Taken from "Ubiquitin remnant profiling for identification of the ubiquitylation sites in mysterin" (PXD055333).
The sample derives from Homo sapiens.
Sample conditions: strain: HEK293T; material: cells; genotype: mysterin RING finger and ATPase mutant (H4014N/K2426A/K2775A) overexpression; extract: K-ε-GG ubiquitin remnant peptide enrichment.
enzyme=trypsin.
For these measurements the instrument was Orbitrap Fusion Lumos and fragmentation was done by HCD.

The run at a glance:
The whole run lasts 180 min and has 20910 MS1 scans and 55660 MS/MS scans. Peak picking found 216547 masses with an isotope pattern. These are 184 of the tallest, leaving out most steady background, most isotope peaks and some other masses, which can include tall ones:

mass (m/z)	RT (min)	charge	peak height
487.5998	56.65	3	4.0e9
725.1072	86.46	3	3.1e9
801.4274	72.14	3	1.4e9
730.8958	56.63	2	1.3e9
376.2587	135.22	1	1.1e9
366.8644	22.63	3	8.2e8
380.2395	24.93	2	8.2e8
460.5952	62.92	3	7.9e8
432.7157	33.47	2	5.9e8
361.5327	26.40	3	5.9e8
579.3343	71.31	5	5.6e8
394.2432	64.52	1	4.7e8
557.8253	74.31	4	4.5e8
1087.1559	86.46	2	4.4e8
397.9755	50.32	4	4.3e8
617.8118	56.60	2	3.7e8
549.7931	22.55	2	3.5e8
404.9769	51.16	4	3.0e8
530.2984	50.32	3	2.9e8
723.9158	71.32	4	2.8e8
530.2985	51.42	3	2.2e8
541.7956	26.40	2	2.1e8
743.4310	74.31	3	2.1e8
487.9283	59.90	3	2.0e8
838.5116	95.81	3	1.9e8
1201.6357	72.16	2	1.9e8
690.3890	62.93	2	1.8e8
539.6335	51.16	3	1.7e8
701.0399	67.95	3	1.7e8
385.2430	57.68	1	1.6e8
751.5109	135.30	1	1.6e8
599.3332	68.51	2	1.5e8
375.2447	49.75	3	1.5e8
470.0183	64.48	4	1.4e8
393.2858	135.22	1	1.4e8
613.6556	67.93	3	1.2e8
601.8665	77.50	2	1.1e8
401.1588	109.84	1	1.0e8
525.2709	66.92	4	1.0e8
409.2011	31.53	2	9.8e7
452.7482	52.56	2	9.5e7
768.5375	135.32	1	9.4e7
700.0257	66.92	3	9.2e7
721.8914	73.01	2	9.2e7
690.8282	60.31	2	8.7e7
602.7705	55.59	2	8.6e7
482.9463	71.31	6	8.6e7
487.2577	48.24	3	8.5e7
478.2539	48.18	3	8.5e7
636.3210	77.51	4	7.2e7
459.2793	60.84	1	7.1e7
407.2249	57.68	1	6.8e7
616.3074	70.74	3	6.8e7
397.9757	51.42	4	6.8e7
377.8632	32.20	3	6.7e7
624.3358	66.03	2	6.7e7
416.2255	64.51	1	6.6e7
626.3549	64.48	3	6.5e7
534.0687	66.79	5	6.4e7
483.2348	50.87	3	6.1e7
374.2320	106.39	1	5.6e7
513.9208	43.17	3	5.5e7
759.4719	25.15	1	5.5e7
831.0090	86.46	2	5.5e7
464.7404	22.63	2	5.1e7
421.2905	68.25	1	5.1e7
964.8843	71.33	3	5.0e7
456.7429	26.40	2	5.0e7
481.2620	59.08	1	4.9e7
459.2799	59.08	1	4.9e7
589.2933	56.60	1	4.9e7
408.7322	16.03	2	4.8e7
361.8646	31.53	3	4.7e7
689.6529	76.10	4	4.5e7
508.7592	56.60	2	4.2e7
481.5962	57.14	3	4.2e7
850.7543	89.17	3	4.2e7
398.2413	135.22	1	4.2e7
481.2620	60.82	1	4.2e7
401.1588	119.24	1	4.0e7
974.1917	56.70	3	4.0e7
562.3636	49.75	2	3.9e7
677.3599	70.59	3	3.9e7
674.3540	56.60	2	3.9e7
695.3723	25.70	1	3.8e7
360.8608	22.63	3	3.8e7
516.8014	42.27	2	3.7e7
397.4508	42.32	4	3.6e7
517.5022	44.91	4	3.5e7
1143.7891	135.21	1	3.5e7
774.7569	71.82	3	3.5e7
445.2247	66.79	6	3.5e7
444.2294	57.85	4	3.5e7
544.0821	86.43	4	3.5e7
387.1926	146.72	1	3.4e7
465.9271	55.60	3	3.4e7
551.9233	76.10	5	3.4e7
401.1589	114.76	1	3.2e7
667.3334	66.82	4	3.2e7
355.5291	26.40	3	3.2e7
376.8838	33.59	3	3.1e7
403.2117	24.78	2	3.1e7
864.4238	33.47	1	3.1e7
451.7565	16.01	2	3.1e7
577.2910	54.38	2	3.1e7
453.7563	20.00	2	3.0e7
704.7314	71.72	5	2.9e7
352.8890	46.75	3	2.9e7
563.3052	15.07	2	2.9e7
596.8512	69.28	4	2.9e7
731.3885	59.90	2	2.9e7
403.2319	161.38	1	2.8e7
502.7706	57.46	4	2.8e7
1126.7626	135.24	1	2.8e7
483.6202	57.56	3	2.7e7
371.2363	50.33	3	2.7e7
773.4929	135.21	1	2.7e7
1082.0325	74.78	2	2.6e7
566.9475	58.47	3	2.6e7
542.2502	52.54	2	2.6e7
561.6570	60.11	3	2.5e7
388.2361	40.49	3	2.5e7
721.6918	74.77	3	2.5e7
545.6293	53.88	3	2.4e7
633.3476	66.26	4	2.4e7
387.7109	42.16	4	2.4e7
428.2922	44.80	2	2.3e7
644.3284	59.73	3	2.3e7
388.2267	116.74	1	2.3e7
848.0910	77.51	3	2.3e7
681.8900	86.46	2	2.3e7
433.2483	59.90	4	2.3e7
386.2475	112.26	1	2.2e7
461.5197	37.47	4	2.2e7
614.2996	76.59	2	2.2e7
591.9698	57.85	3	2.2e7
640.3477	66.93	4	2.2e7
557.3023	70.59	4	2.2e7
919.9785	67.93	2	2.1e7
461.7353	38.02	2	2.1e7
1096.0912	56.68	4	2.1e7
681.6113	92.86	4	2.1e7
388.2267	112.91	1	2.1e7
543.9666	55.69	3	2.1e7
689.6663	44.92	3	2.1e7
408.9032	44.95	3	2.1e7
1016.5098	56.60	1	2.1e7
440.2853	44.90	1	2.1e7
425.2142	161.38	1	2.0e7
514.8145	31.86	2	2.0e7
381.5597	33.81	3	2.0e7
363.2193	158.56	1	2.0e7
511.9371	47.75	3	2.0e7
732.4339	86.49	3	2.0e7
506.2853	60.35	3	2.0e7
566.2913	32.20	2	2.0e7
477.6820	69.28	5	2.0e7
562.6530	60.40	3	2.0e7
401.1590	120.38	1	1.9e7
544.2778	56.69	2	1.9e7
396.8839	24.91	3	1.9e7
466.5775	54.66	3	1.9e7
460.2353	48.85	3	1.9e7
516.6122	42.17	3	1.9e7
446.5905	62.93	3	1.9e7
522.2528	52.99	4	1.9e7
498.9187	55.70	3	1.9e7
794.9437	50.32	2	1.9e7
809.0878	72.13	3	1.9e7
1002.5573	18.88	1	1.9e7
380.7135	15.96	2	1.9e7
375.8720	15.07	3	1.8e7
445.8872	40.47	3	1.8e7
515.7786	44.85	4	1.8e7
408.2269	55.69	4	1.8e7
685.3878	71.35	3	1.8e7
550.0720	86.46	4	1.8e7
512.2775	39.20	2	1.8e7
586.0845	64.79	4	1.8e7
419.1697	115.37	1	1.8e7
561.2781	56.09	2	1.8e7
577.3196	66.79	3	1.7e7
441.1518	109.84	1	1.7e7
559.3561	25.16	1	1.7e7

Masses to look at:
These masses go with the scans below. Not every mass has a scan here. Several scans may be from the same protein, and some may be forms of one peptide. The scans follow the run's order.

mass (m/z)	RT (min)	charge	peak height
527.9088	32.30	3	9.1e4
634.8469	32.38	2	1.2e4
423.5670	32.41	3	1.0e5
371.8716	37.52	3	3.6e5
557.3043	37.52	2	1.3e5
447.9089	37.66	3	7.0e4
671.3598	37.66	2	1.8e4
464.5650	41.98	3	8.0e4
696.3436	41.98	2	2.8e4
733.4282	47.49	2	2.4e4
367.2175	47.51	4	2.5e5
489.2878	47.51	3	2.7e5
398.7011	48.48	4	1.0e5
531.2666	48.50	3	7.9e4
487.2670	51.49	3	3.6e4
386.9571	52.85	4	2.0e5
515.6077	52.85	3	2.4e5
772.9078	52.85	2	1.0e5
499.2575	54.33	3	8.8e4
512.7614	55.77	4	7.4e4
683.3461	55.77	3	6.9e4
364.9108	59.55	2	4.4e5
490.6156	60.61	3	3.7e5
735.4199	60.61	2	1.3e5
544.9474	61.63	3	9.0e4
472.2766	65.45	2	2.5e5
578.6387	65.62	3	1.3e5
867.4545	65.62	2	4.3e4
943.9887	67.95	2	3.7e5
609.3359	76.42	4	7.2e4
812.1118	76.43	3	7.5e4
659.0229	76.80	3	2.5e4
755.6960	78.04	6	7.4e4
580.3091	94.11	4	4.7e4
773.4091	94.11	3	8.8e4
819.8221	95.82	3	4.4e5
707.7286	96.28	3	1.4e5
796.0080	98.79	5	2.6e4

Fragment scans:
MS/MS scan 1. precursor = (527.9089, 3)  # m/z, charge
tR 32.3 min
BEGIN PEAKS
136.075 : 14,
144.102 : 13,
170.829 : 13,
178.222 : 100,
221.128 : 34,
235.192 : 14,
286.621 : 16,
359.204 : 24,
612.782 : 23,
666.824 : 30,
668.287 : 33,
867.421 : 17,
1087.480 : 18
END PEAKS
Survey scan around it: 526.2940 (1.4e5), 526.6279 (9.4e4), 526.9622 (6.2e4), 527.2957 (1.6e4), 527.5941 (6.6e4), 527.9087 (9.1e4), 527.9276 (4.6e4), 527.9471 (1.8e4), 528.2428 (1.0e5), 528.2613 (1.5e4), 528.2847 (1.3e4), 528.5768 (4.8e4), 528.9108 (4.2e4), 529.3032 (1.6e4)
Explained peaks: {"y_7+": 1087.480, "y_8++ +H": 612.782, "y_9-NH3++": 668.287, "imm(Y)": 136.075}
Possible identities:
#1 TQQHYYDK(+114.04)C(+57.02)PK | toss-up, 45%
#2 TQQHYYDKC(+57.02)PK(+114.04) | long shot, 15%

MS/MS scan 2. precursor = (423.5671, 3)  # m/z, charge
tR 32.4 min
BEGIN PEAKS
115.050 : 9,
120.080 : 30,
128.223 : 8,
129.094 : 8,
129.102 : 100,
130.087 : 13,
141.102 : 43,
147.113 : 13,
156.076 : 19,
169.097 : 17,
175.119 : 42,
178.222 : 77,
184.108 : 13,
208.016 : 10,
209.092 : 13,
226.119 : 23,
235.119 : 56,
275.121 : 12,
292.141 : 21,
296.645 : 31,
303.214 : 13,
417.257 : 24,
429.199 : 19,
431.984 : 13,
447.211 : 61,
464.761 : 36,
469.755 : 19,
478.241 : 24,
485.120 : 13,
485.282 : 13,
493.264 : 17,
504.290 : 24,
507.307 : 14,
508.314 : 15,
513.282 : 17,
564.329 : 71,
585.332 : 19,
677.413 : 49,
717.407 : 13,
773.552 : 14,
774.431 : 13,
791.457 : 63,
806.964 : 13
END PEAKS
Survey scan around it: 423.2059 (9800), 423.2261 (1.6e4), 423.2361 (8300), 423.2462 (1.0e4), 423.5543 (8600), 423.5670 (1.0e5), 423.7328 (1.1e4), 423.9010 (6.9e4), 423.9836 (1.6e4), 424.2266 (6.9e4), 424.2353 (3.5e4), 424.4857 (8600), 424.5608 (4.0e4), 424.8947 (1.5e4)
Explained peaks: {"y_1+ +R": 175.119, "y_2+ +K(+114.04)": 417.257, "y_3+ +F": 564.329, "y_4+ +I": 677.413, "y_5+ +N": 791.457, "y_6++ +H": 464.761, "y_7++ +P": 513.282, "b_4+": 478.241, "b_5++ +N": 296.645, "y_5-NH3+": 774.431, "b_2-H2O+": 226.119, "imm(F)": 120.080}
Possible identities:
#1 DKPHNIFK(+114.04)R | near certain, 99%

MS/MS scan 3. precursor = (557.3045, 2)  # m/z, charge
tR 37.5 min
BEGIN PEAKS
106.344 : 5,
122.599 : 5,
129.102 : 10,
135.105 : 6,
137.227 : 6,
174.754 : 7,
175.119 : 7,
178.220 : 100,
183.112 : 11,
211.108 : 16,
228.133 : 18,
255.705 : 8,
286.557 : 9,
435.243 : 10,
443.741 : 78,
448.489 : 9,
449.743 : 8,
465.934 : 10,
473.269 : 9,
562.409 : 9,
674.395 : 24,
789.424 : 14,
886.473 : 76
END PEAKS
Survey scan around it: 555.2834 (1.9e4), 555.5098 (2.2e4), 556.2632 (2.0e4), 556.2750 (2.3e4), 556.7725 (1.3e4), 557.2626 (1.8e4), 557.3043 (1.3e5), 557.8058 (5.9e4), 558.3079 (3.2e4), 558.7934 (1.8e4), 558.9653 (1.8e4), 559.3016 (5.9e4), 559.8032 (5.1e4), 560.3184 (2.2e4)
Explained peaks: {"y_1+ +R": 175.119, "y_5+": 674.395, "y_6+ +D": 789.424, "y_7+ +P": 886.473, "y_7++": 443.741, "b_2+ +LN": 228.133, "b_2-NH3+": 211.108}
Possible identities:
#1 LNPDGK(+114.04)SIR | near certain, 99%

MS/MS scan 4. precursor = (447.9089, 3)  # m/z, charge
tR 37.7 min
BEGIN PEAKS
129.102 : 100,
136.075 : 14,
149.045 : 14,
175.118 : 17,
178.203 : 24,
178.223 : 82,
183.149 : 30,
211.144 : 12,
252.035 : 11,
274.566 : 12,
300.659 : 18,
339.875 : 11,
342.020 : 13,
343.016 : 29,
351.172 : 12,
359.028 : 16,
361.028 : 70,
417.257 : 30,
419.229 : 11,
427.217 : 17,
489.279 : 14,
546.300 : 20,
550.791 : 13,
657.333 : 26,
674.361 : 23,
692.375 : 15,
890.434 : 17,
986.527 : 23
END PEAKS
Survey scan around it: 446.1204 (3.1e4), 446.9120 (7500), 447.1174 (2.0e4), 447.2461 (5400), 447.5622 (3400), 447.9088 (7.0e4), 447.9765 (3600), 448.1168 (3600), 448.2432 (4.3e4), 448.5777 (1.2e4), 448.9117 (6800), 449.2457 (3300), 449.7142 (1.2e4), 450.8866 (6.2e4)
Explained peaks: {"y_1+ +R": 175.118, "y_2+ +K(+114.04)": 417.257, "y_3+ +E": 546.300, "y_4+ +Q": 674.361, "y_6+ +TD": 890.434, "y_8++ +PL": 550.791, "y_4-NH3+": 657.333, "int. PLTD": 427.217}
Possible identities:
#1 (+42.01)-AKPLTDQEK(+114.04)R | near certain, 99%

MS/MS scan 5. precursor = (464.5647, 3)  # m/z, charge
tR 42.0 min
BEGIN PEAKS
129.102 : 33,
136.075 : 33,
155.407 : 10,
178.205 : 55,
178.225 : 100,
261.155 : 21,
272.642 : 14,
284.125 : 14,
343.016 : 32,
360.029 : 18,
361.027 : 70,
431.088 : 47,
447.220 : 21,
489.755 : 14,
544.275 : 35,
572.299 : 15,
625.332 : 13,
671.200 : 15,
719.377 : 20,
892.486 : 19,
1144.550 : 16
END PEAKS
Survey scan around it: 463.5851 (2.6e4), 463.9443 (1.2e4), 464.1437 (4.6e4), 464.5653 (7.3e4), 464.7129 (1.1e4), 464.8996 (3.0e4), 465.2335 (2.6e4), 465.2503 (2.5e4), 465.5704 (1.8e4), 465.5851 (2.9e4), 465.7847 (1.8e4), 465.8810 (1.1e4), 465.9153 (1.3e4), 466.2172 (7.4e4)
Explained peaks: {"y_2+ +NK": 261.155, "y_4+ +AD": 447.220, "y_5+ +P": 544.275, "y_5++": 272.642, "b_6+": 572.299, "b_7+ +F": 719.377, "y_1-H2O+": 129.102, "int. PAD": 284.125}
Possible identities:
#1 KGTVEGFEPADNK | very likely, 90%

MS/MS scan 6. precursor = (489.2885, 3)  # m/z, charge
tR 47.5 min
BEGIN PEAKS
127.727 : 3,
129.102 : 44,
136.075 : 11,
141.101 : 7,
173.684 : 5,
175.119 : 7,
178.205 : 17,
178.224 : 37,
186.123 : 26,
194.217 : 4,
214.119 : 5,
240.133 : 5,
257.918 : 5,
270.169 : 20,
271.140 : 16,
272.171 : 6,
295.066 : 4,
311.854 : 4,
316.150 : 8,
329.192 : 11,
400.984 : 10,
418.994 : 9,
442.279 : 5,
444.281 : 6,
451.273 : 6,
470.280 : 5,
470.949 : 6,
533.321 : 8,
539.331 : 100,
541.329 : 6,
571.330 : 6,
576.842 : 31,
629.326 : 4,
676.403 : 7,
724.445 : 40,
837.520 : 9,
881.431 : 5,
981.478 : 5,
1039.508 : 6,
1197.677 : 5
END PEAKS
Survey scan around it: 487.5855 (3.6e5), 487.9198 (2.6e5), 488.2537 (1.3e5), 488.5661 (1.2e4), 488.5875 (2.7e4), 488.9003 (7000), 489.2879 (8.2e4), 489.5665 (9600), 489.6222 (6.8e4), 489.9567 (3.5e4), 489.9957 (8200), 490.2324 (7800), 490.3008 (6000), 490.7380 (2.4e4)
Explained peaks: {"y_1+ +R": 175.119, "y_2+ +P": 272.171, "y_3+ +G": 329.192, "y_4+ +L": 442.279, "y_5+ +P": 539.331, "y_5++": 270.169, "y_7+ +GK": 724.445, "y_8+ +L": 837.520, "y_10++ +DL": 533.321, "y_11++ +S": 576.842, "b_5+": 629.326, "int. GK": 186.123, "int. SDL": 316.150}
Possible identities:
#1 AK(+114.04)SDLLGKPLGPR | near certain, 99%

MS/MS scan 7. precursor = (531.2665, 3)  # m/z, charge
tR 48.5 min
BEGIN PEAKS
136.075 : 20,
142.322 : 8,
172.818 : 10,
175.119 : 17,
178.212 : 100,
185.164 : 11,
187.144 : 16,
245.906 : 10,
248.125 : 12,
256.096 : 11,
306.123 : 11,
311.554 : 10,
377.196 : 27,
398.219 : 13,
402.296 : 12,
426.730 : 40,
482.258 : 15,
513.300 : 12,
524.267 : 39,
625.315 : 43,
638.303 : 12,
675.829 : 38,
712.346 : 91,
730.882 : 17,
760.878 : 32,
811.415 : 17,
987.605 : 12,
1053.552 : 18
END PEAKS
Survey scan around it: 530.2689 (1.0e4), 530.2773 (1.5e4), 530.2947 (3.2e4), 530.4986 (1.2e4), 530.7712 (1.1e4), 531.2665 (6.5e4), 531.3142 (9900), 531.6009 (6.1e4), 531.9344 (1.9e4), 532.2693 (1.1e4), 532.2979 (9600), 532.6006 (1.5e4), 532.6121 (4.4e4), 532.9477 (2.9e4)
Explained peaks: {"y_1+ +R": 175.119, "y_3+ +AM": 377.196, "y_4+ +F": 524.267, "y_5+ +T": 625.315, "y_6+ +S": 712.346, "y_7+ +V": 811.415, "y_8+ +K(+114.04)": 1053.552, "y_10++ +C(+57.02)H": 675.829, "y_12++ +GI": 760.878}
Possible identities:
#1 AGIC(+57.02)HK(+114.04)VSTFAMR | near certain, 99%

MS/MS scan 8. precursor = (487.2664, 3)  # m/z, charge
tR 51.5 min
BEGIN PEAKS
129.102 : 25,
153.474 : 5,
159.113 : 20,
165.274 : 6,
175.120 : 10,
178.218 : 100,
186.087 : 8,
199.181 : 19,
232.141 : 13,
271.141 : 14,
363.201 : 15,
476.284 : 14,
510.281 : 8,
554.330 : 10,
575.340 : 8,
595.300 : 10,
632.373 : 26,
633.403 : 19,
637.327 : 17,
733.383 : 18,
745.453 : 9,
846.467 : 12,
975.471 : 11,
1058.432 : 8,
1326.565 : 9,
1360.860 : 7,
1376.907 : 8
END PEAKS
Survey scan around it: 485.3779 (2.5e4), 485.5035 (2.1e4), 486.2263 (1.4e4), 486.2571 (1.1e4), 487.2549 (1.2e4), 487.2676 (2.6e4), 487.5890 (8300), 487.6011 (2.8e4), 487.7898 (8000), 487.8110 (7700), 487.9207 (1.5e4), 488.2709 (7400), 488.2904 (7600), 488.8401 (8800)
Explained peaks: {"y_1+ +R": 175.120, "y_3+ +TS": 363.201, "y_4+ +L": 476.284, "y_5+ +V": 575.340, "y_6+ +G": 632.373, "y_7+ +L": 745.453, "b_2+ +AN": 186.087}
Possible identities:
#1 ANASEK(+114.04)LGVLTSR | near certain, 99%

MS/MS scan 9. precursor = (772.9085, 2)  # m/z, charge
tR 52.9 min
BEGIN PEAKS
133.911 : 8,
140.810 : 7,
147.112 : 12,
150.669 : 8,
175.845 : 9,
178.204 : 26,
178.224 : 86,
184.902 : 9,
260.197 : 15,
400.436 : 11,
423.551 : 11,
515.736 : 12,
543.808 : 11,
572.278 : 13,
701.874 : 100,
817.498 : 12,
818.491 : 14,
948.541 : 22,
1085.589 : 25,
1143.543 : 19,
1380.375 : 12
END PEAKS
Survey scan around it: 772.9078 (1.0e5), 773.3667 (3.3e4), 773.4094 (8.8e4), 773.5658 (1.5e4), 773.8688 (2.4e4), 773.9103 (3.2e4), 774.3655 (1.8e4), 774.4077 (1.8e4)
Explained peaks: {"y_1+ +K": 147.112, "y_2+ +I": 260.197, "y_6+": 817.498, "y_7+ +M": 948.541, "y_8+ +H": 1085.589, "y_11++ +PGY": 701.874}
Possible identities:
#1 AAPGYHMAK(+114.04)MIIK | near certain, 99%

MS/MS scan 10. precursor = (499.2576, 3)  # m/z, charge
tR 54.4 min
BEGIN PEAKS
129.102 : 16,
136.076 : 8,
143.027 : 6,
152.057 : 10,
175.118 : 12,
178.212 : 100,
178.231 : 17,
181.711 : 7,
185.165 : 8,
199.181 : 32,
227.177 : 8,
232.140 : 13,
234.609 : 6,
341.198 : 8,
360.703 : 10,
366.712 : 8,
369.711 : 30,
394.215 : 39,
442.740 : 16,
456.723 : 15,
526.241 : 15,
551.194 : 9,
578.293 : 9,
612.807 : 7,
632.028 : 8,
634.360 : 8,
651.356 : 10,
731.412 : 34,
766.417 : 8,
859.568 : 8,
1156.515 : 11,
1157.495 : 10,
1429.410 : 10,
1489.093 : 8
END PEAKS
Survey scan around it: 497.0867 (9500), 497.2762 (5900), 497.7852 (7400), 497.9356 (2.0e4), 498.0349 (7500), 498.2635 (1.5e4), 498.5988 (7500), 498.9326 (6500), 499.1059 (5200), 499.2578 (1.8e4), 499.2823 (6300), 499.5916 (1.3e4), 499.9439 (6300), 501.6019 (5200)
Explained peaks: {"y_1+ +R": 175.118, "y_2+ +G": 232.140, "y_4+ +MY": 526.241, "y_9+": 1156.515, "b_2+ +II": 227.177, "a_2+": 199.181, "imm(Y)": 136.076}
Possible identities:
#1 IILSDEGK(+114.04)MYGR | very likely, 90%

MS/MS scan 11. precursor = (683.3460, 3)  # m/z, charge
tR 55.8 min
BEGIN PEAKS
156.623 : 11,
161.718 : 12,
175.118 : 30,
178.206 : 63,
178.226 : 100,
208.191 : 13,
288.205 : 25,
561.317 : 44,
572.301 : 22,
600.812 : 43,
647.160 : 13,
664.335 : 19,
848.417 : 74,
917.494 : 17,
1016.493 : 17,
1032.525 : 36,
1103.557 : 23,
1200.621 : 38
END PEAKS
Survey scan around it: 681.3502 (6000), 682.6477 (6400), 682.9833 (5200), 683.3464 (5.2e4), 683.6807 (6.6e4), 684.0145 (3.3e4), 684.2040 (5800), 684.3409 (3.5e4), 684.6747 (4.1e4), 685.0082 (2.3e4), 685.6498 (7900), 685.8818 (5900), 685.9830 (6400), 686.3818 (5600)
Compared with scan 5, this peptide measures about 656.34 Da heavier. Shared peaks include that scan's b_6+. Shifted by that mass, divided by the ion's charge: scan 5's y_2+ to 917.494 (y_6+ here), y_4+ to 1103.557 (y_8+ here), y_5+ to 1200.621 (y_9+ here), y_5++ to 600.812 (y_9++ here).
Explained peaks: {"y_1+ +R": 175.118, "y_2+ +L": 288.205, "y_4+ +C(+57.02)L": 561.317, "y_6+ +NK(+114.04)": 917.494, "y_7+ +D": 1032.525, "y_8+ +A": 1103.557, "y_9+ +P": 1200.621, "y_9++": 600.812, "b_6+": 572.301, "b_8+ +FE": 848.417, "b_10+ +PA": 1016.493}
Possible identities:
#1 KGTVEGFEPADNK(+114.04)C(+57.02)LLR | near certain, 99%

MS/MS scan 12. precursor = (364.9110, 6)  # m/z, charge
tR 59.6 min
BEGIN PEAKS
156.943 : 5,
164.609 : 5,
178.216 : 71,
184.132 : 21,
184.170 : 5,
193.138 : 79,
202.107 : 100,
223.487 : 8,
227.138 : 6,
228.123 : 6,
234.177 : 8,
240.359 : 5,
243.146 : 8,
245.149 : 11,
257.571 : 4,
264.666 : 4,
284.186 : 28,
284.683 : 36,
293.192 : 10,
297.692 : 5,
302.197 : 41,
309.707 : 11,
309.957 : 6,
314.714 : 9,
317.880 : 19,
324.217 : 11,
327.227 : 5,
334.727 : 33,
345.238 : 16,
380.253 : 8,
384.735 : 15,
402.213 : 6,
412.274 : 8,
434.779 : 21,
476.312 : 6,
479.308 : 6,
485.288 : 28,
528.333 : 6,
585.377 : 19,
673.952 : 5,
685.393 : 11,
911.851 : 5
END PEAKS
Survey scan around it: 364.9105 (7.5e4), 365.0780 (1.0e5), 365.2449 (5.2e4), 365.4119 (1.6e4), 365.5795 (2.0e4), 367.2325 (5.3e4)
Explained peaks: nothing assigned
Possible identities: no reliable match

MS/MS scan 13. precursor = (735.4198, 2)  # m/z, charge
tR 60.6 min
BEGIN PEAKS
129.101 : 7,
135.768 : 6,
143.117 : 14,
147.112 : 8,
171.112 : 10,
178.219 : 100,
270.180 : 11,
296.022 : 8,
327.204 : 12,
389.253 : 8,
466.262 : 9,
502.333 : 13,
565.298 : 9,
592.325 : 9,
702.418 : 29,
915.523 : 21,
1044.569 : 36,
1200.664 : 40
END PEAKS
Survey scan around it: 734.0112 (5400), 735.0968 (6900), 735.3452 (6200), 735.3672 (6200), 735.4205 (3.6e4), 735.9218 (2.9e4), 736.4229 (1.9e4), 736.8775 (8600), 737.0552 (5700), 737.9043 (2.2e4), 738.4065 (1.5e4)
Explained peaks: {"y_1+ +K": 147.112, "y_2+ +K(+114.04)": 389.253, "y_3+ +L": 502.333, "y_5+ +AE": 702.418, "y_7+ +NV": 915.523, "y_8+ +E": 1044.569, "y_10+ +GV": 1200.664, "b_2+ +GI": 171.112, "b_3+ +V": 270.180, "b_4+ +G": 327.204, "y_1-H2O+": 129.101, "y_10-NH3++": 592.325, "a_2+": 143.117}
Possible identities:
#1 GIVGVENVAELK(+114.04)K | near certain, 99%

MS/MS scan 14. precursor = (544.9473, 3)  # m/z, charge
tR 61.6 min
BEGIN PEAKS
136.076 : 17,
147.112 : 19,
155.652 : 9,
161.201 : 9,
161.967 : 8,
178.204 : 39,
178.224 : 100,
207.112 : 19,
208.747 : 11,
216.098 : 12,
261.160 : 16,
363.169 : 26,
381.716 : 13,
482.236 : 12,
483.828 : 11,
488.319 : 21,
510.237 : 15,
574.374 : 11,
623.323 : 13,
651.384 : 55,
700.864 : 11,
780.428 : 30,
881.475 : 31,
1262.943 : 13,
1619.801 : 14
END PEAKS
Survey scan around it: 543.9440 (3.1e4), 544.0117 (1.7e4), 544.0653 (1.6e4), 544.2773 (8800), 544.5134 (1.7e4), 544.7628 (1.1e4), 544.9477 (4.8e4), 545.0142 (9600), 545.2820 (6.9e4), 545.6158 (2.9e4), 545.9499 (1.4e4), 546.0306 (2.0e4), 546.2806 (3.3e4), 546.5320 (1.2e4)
Explained peaks: {"y_1+ +K": 147.112, "y_3+ +K(+114.04)V": 488.319, "y_4+ +Y": 651.384, "y_5+ +E": 780.428, "y_6+ +T": 881.475, "b_3+ +FSQ": 363.169, "b_4+ +F": 510.237, "b_5+ +L": 623.323, "y_5-H2O++": 381.716, "a_2+": 207.112, "int. SQ": 216.098, "int. FL": 261.160, "imm(Y)": 136.076}
Possible identities:
#1 FSQFLETEYK(+114.04)VK | very likely, 95%

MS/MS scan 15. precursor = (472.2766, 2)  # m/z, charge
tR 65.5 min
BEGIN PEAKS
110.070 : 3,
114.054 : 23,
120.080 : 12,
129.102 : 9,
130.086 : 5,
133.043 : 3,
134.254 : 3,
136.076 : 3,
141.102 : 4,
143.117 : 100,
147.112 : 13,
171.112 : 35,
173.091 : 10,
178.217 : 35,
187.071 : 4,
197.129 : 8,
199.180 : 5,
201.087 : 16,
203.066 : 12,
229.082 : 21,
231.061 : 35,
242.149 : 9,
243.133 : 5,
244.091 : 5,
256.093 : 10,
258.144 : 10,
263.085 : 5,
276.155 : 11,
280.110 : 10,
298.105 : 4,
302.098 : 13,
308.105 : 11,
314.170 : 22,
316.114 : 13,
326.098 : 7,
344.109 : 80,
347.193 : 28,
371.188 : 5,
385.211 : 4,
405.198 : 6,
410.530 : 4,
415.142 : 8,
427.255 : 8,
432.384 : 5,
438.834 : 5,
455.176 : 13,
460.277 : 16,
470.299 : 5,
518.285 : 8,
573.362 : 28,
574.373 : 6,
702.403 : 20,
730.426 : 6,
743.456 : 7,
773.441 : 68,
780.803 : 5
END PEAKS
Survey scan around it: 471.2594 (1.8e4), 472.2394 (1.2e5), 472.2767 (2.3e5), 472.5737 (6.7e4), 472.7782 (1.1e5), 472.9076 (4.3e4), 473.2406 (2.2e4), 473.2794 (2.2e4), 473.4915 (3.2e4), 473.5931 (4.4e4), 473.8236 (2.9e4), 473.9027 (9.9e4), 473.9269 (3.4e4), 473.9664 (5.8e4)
Explained peaks: {"y_1+ +K": 147.112, "y_2+ +E": 276.155, "y_3+ +A": 347.193, "y_4+ +I": 460.277, "y_5+ +L": 573.362, "y_6+ +E": 702.403, "y_7+ +A": 773.441, "b_2+ +GL": 171.112, "b_3+ +A": 242.149, "b_4+ +E": 371.188, "y_1-H2O+": 129.102, "y_1-NH3+": 130.086, "y_2-H2O+": 258.144, "a_2+": 143.117, "int. AE-CO": 173.091, "int. AE": 201.087, "int. EL": 243.133, "int. LAE": 314.170, "int. LAEL": 427.255}
Possible identities:
#1 GLAELIAEK | near certain, 99%

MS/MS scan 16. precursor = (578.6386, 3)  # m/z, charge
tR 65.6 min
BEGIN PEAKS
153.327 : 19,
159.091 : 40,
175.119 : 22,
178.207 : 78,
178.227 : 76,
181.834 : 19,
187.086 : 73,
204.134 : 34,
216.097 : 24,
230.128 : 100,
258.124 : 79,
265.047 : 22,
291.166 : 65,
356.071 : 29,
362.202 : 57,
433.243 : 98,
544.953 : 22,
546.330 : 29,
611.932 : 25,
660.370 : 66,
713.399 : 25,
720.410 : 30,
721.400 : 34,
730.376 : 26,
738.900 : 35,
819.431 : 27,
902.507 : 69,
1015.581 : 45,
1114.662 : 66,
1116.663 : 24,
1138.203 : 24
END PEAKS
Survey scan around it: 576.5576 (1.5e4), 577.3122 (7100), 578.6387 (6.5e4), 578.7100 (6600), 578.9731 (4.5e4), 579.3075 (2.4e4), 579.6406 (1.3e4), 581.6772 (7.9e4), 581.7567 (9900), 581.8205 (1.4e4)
Explained peaks: {"y_2+ +GK": 204.134, "y_3+ +S": 291.166, "y_4+ +A": 362.202, "y_5+ +A": 433.243, "y_6+ +I": 546.330, "y_7+ +N": 660.370, "y_8+ +K(+114.04)": 902.507, "y_9+ +L": 1015.581, "y_10+ +V": 1114.662, "y_13++ +NTM(+15.99)": 738.900, "b_2+ +AW": 258.124, "y_13-NH3++": 730.376, "a_2+": 230.128, "int. NT": 216.097, "imm(W)": 159.091}
Possible identities:
#1 AWNTM(+15.99)VLK(+114.04)NIAASGK | near certain, 99%

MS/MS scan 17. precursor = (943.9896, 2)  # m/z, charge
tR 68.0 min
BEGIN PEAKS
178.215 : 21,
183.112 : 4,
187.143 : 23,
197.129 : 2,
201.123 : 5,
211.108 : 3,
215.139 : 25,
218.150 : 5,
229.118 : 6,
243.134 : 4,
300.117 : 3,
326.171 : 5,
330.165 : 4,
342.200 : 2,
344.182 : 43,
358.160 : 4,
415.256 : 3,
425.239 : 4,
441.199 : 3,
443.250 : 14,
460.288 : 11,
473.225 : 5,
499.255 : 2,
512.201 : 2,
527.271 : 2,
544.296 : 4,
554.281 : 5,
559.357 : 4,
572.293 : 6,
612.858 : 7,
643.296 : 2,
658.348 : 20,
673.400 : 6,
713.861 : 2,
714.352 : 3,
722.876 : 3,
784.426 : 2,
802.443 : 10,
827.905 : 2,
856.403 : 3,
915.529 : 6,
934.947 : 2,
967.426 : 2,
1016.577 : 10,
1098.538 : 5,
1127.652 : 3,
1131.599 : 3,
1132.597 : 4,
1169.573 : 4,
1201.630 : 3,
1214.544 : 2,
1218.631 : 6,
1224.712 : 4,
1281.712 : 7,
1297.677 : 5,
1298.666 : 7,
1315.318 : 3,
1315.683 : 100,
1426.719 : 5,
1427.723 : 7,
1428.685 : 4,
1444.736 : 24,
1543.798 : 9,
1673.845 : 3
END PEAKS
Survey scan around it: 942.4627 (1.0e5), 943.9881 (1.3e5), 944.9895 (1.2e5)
Explained peaks: {"y_9+": 1315.683, "y_9++": 658.348, "y_10+ +E": 1444.736, "y_10++": 722.876, "b_2+ +DL": 229.118, "b_3+ +T": 330.165, "b_4+ +L": 443.250, "b_5+ +E": 572.293, "y_9-H2O+": 1297.677, "y_9-NH3+": 1298.666, "y_10-H2O+": 1426.719, "y_10-NH3+": 1427.723, "y_10-H2O++": 713.861, "y_10-NH3++": 714.352, "b_2-H2O+": 211.108, "b_4-H2O+": 425.239, "b_5-H2O+": 554.281, "a_2+": 201.123, "a_4+": 415.256, "a_5+": 544.296, "int. LT-CO": 187.143, "int. LT-H2O": 197.129, "int. LT": 215.139, "int. LE": 243.134, "int. TLE-H2O": 326.171, "int. TLE": 344.182, "int. TLEE": 473.225}
Possible identities:
#1 DLTLEENQVK(+114.04)KYHR | toss-up, 50%
#2 DLTLEENQVKK(+114.04)YHR | toss-up, 40%

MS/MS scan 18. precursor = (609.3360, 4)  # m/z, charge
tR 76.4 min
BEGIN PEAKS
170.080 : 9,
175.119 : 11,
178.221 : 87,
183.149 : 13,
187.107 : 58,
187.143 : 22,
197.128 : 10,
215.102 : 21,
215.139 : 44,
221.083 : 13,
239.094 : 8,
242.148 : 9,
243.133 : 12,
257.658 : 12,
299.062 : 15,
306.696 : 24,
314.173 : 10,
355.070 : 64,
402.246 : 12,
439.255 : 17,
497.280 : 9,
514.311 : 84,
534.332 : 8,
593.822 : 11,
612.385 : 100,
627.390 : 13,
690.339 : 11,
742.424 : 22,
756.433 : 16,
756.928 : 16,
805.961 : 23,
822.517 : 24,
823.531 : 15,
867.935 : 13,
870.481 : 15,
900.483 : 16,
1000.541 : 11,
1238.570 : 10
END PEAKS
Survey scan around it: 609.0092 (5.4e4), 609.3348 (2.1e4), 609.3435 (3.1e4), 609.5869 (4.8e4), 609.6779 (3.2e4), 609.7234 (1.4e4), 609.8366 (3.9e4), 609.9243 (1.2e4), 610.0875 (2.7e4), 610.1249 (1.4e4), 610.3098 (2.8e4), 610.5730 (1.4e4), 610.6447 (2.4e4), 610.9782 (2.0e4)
Explained peaks: {"y_1+ +R": 175.119, "y_3+ +PK(+114.04)": 514.311, "y_3++": 257.658, "y_4+ +I": 627.390, "y_5+ +D": 742.424, "y_6+ +Q": 870.481, "b_2+ +EI": 243.133, "y_3-NH3+": 497.280, "y_15-NH3++": 867.935, "b_4-H2O+": 439.255, "b_19-H2O++": 1000.541, "a_2+": 215.139}
Possible identities:
#1 EILTLLQGVHQGAGFQDIPK(+114.04)R | very likely, 90%

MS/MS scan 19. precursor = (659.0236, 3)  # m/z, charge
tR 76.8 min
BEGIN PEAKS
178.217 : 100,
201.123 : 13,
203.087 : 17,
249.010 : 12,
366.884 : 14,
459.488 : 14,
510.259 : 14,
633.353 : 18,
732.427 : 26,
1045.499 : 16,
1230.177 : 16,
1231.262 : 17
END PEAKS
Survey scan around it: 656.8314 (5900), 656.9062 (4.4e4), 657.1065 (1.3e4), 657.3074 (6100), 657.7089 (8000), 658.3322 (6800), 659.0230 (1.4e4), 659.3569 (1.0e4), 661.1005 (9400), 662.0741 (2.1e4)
Explained peaks: {"y_6+": 633.353, "y_7+ +V": 732.427, "b_2+ +MA": 203.087, "b_9+": 1045.499}
Possible identities:
#1 MASK(+114.04)ADVLDVVVASTVQK | toss-up, 60%

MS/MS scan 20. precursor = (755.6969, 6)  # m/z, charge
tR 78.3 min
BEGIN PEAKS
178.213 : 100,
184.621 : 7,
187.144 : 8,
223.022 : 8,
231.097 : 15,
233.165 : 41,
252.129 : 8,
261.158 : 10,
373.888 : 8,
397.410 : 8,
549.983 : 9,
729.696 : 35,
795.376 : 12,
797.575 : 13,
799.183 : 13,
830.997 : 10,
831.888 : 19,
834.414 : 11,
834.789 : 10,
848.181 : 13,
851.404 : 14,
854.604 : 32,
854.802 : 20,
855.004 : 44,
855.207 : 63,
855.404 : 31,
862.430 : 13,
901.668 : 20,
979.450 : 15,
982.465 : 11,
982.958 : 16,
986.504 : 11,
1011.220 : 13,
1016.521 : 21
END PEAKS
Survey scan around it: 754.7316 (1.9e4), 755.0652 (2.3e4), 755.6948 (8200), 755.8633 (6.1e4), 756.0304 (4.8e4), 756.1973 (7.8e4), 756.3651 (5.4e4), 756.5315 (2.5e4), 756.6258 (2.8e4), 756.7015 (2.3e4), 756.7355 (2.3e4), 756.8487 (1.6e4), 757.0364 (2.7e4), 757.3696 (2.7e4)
Explained peaks: nothing assigned
Possible identities: no reliable match

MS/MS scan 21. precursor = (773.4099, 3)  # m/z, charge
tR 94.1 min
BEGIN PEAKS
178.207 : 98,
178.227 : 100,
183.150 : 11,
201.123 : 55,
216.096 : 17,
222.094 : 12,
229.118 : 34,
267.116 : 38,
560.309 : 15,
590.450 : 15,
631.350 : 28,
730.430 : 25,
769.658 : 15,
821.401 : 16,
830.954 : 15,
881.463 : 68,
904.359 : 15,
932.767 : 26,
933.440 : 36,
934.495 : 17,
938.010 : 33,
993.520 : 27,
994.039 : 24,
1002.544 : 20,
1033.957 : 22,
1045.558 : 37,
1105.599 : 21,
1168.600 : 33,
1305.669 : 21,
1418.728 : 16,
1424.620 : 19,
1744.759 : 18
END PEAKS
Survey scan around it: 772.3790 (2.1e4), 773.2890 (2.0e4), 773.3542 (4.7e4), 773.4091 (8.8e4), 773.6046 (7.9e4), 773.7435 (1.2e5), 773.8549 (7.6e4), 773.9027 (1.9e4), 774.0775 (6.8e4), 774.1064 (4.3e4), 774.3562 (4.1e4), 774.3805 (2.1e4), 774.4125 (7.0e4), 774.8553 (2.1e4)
Explained peaks: {"y_7+": 821.401, "y_8+ +L": 934.495, "y_10+ +SF": 1168.600, "y_11+ +H": 1305.669, "y_12+ +L": 1418.728, "y_13++ +K(+114.04)": 830.954, "y_14++ +T": 881.463, "y_15++ +L": 938.010, "y_17++ +SQ": 1045.558, "b_2+ +DL": 229.118, "y_5-H2O+": 631.350, "y_16-NH3++": 993.520, "a_2+": 201.123, "int. SQ": 216.096}
Possible identities:
#1 DLSQLTK(+114.04)LHSFLGDDVFLR | near certain, 99%

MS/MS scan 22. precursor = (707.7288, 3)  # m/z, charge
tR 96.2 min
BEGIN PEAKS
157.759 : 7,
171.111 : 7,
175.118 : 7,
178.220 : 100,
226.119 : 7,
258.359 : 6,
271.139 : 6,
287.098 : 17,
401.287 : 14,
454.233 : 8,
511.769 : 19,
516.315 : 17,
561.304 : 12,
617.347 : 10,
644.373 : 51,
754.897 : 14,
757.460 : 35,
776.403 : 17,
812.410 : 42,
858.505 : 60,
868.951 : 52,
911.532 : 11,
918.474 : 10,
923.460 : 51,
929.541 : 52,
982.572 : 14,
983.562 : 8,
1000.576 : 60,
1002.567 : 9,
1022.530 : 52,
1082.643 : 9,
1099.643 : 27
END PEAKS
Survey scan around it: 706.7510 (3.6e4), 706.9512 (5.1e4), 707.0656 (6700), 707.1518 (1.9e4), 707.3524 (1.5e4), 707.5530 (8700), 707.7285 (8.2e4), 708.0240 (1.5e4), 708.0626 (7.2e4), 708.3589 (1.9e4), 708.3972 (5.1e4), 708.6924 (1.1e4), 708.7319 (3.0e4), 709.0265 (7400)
Explained peaks: {"y_1+ +R": 175.118, "y_3+ +II": 401.287, "y_4+ +D": 516.315, "y_5+ +Q": 644.373, "y_6+ +L": 757.460, "y_7+ +T": 858.505, "y_8+ +A": 929.541, "y_9+ +A": 1000.576, "y_10+ +V": 1099.643, "b_5+": 776.403, "b_6+ +F": 923.460, "b_7+ +V": 1022.530, "b_7++": 511.769, "b_8++ +V": 561.304, "y_8-H2O+": 911.532, "y_9-H2O+": 982.572, "y_9-NH3+": 983.562, "int. VA": 171.111}
Possible identities:
#1 LK(+114.04)QEYFVVAATLQDIIR | near certain, 99%

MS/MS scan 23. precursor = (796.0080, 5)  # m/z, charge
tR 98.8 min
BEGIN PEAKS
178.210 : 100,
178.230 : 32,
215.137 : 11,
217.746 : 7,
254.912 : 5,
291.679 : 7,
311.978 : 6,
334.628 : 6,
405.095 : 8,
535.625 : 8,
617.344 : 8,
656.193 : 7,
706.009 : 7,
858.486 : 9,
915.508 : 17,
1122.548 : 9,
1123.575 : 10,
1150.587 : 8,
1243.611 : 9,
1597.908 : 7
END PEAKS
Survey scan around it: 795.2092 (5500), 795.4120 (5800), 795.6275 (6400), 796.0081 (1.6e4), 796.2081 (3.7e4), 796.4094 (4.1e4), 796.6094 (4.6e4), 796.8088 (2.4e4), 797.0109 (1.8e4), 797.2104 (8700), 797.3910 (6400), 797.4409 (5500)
Explained peaks: {"y_4+": 617.344, "y_6+ +QL": 858.486, "y_7+ +G": 915.508, "y_20++": 1150.587, "b_23++": 1243.611, "a_2+": 215.137}
Possible identities:
#1 EIIQDVTLHDLDVANARPQGGQDILSMMGQLMK(+114.04)PK | toss-up, 55%
#2 EIIQDVTLHDLDVANARPQGGQDILSMMGQLMKPK(+114.04) | long shot, 5%

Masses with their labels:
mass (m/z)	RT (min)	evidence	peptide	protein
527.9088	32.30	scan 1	TQQHYYDK(+114.04)C(+57.02)PK (only a guess)	PYGL, if the peptide is right
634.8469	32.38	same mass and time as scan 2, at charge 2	DKPHNIFK(+114.04)R	DNAJB1
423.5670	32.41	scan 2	DKPHNIFK(+114.04)R	DNAJB1
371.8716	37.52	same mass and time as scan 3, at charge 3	LNPDGK(+114.04)SIR	DNAJB1
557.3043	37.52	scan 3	LNPDGK(+114.04)SIR	DNAJB1
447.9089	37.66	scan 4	(+42.01)-AKPLTDQEK(+114.04)R	PYGL
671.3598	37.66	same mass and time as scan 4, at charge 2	(+42.01)-AKPLTDQEK(+114.04)R	PYGL
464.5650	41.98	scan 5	KGTVEGFEPADNK	SRP14
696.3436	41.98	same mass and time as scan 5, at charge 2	KGTVEGFEPADNK	SRP14
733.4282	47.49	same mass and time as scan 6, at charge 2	AK(+114.04)SDLLGKPLGPR	RAVER1 (or a close relative)
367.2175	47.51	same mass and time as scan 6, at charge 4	AK(+114.04)SDLLGKPLGPR	RAVER1 (or a close relative)
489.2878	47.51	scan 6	AK(+114.04)SDLLGKPLGPR	RAVER1 (or a close relative)
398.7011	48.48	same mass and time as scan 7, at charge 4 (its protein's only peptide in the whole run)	AGIC(+57.02)HK(+114.04)VSTFAMR	MBLAC2 (rests on one peptide)
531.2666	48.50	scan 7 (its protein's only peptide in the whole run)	AGIC(+57.02)HK(+114.04)VSTFAMR	MBLAC2 (rests on one peptide)
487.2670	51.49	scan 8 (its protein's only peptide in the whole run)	ANASEK(+114.04)LGVLTSR	DCAF13 (rests on one peptide)
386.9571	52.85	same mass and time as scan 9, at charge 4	AAPGYHMAK(+114.04)MIIK	PYGL
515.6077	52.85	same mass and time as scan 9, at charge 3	AAPGYHMAK(+114.04)MIIK	PYGL
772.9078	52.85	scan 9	AAPGYHMAK(+114.04)MIIK	PYGL
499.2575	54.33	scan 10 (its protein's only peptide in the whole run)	IILSDEGK(+114.04)MYGR	TEAD2 (or a close relative) (rests on one peptide)
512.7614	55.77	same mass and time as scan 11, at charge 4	KGTVEGFEPADNK(+114.04)C(+57.02)LLR	SRP14
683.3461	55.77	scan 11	KGTVEGFEPADNK(+114.04)C(+57.02)LLR	SRP14
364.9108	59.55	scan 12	unassigned	-
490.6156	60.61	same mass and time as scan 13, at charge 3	GIVGVENVAELK(+114.04)K	PYGL
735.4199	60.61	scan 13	GIVGVENVAELK(+114.04)K	PYGL
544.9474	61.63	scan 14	FSQFLETEYK(+114.04)VK	PYGL
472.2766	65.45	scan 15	GLAELIAEK	PYGL
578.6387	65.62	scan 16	AWNTM(+15.99)VLK(+114.04)NIAASGK	PYGL
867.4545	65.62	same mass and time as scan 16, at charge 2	AWNTM(+15.99)VLK(+114.04)NIAASGK	PYGL
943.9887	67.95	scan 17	DLTLEENQVK(+114.04)KYHR (site uncertain)	SMC1A
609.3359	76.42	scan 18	EILTLLQGVHQGAGFQDIPK(+114.04)R	TSN
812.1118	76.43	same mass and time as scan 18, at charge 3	EILTLLQGVHQGAGFQDIPK(+114.04)R	TSN
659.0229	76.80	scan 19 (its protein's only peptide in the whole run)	MASK(+114.04)ADVLDVVVASTVQK (uncertain)	KDM5B, if the peptide is right (rests on one peptide)
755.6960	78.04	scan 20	unassigned	-
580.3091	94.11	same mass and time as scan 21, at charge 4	DLSQLTK(+114.04)LHSFLGDDVFLR	PYGL
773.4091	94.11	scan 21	DLSQLTK(+114.04)LHSFLGDDVFLR	PYGL
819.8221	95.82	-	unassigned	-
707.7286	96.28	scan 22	LK(+114.04)QEYFVVAATLQDIIR	PYGL (or a close relative)
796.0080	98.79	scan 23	EIIQDVTLHDLDVANARPQGGQDILSMMGQLMK(+114.04)PK (uncertain)	RUVBL1, if the peptide is right

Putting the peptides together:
- Scans 2 and 3: 2 peptides of DnaJ homolog subfamily B member 1 (DNAJB1, P25685). These scans cover residues 190-198 and 241-249 of its 340 residues.
- Scans 4, 9, 13, 14, 15, 16, 21 and 22: 8 peptides of Glycogen phosphorylase, liver form (PYGL, P06737). These scans cover residues 2-11, 18-30, 294-310, 499-507, 515-533, 546-557, 610-622 and 797-811 of its 847 residues. 1 of the peptides could also come from a close relative. Scan 1 may belong here too.
- Scans 5 and 11: 2 peptides of Signal recognition particle 14 kDa protein (SRP14, P37108). These scans cover residues 43-59 of its 136 residues.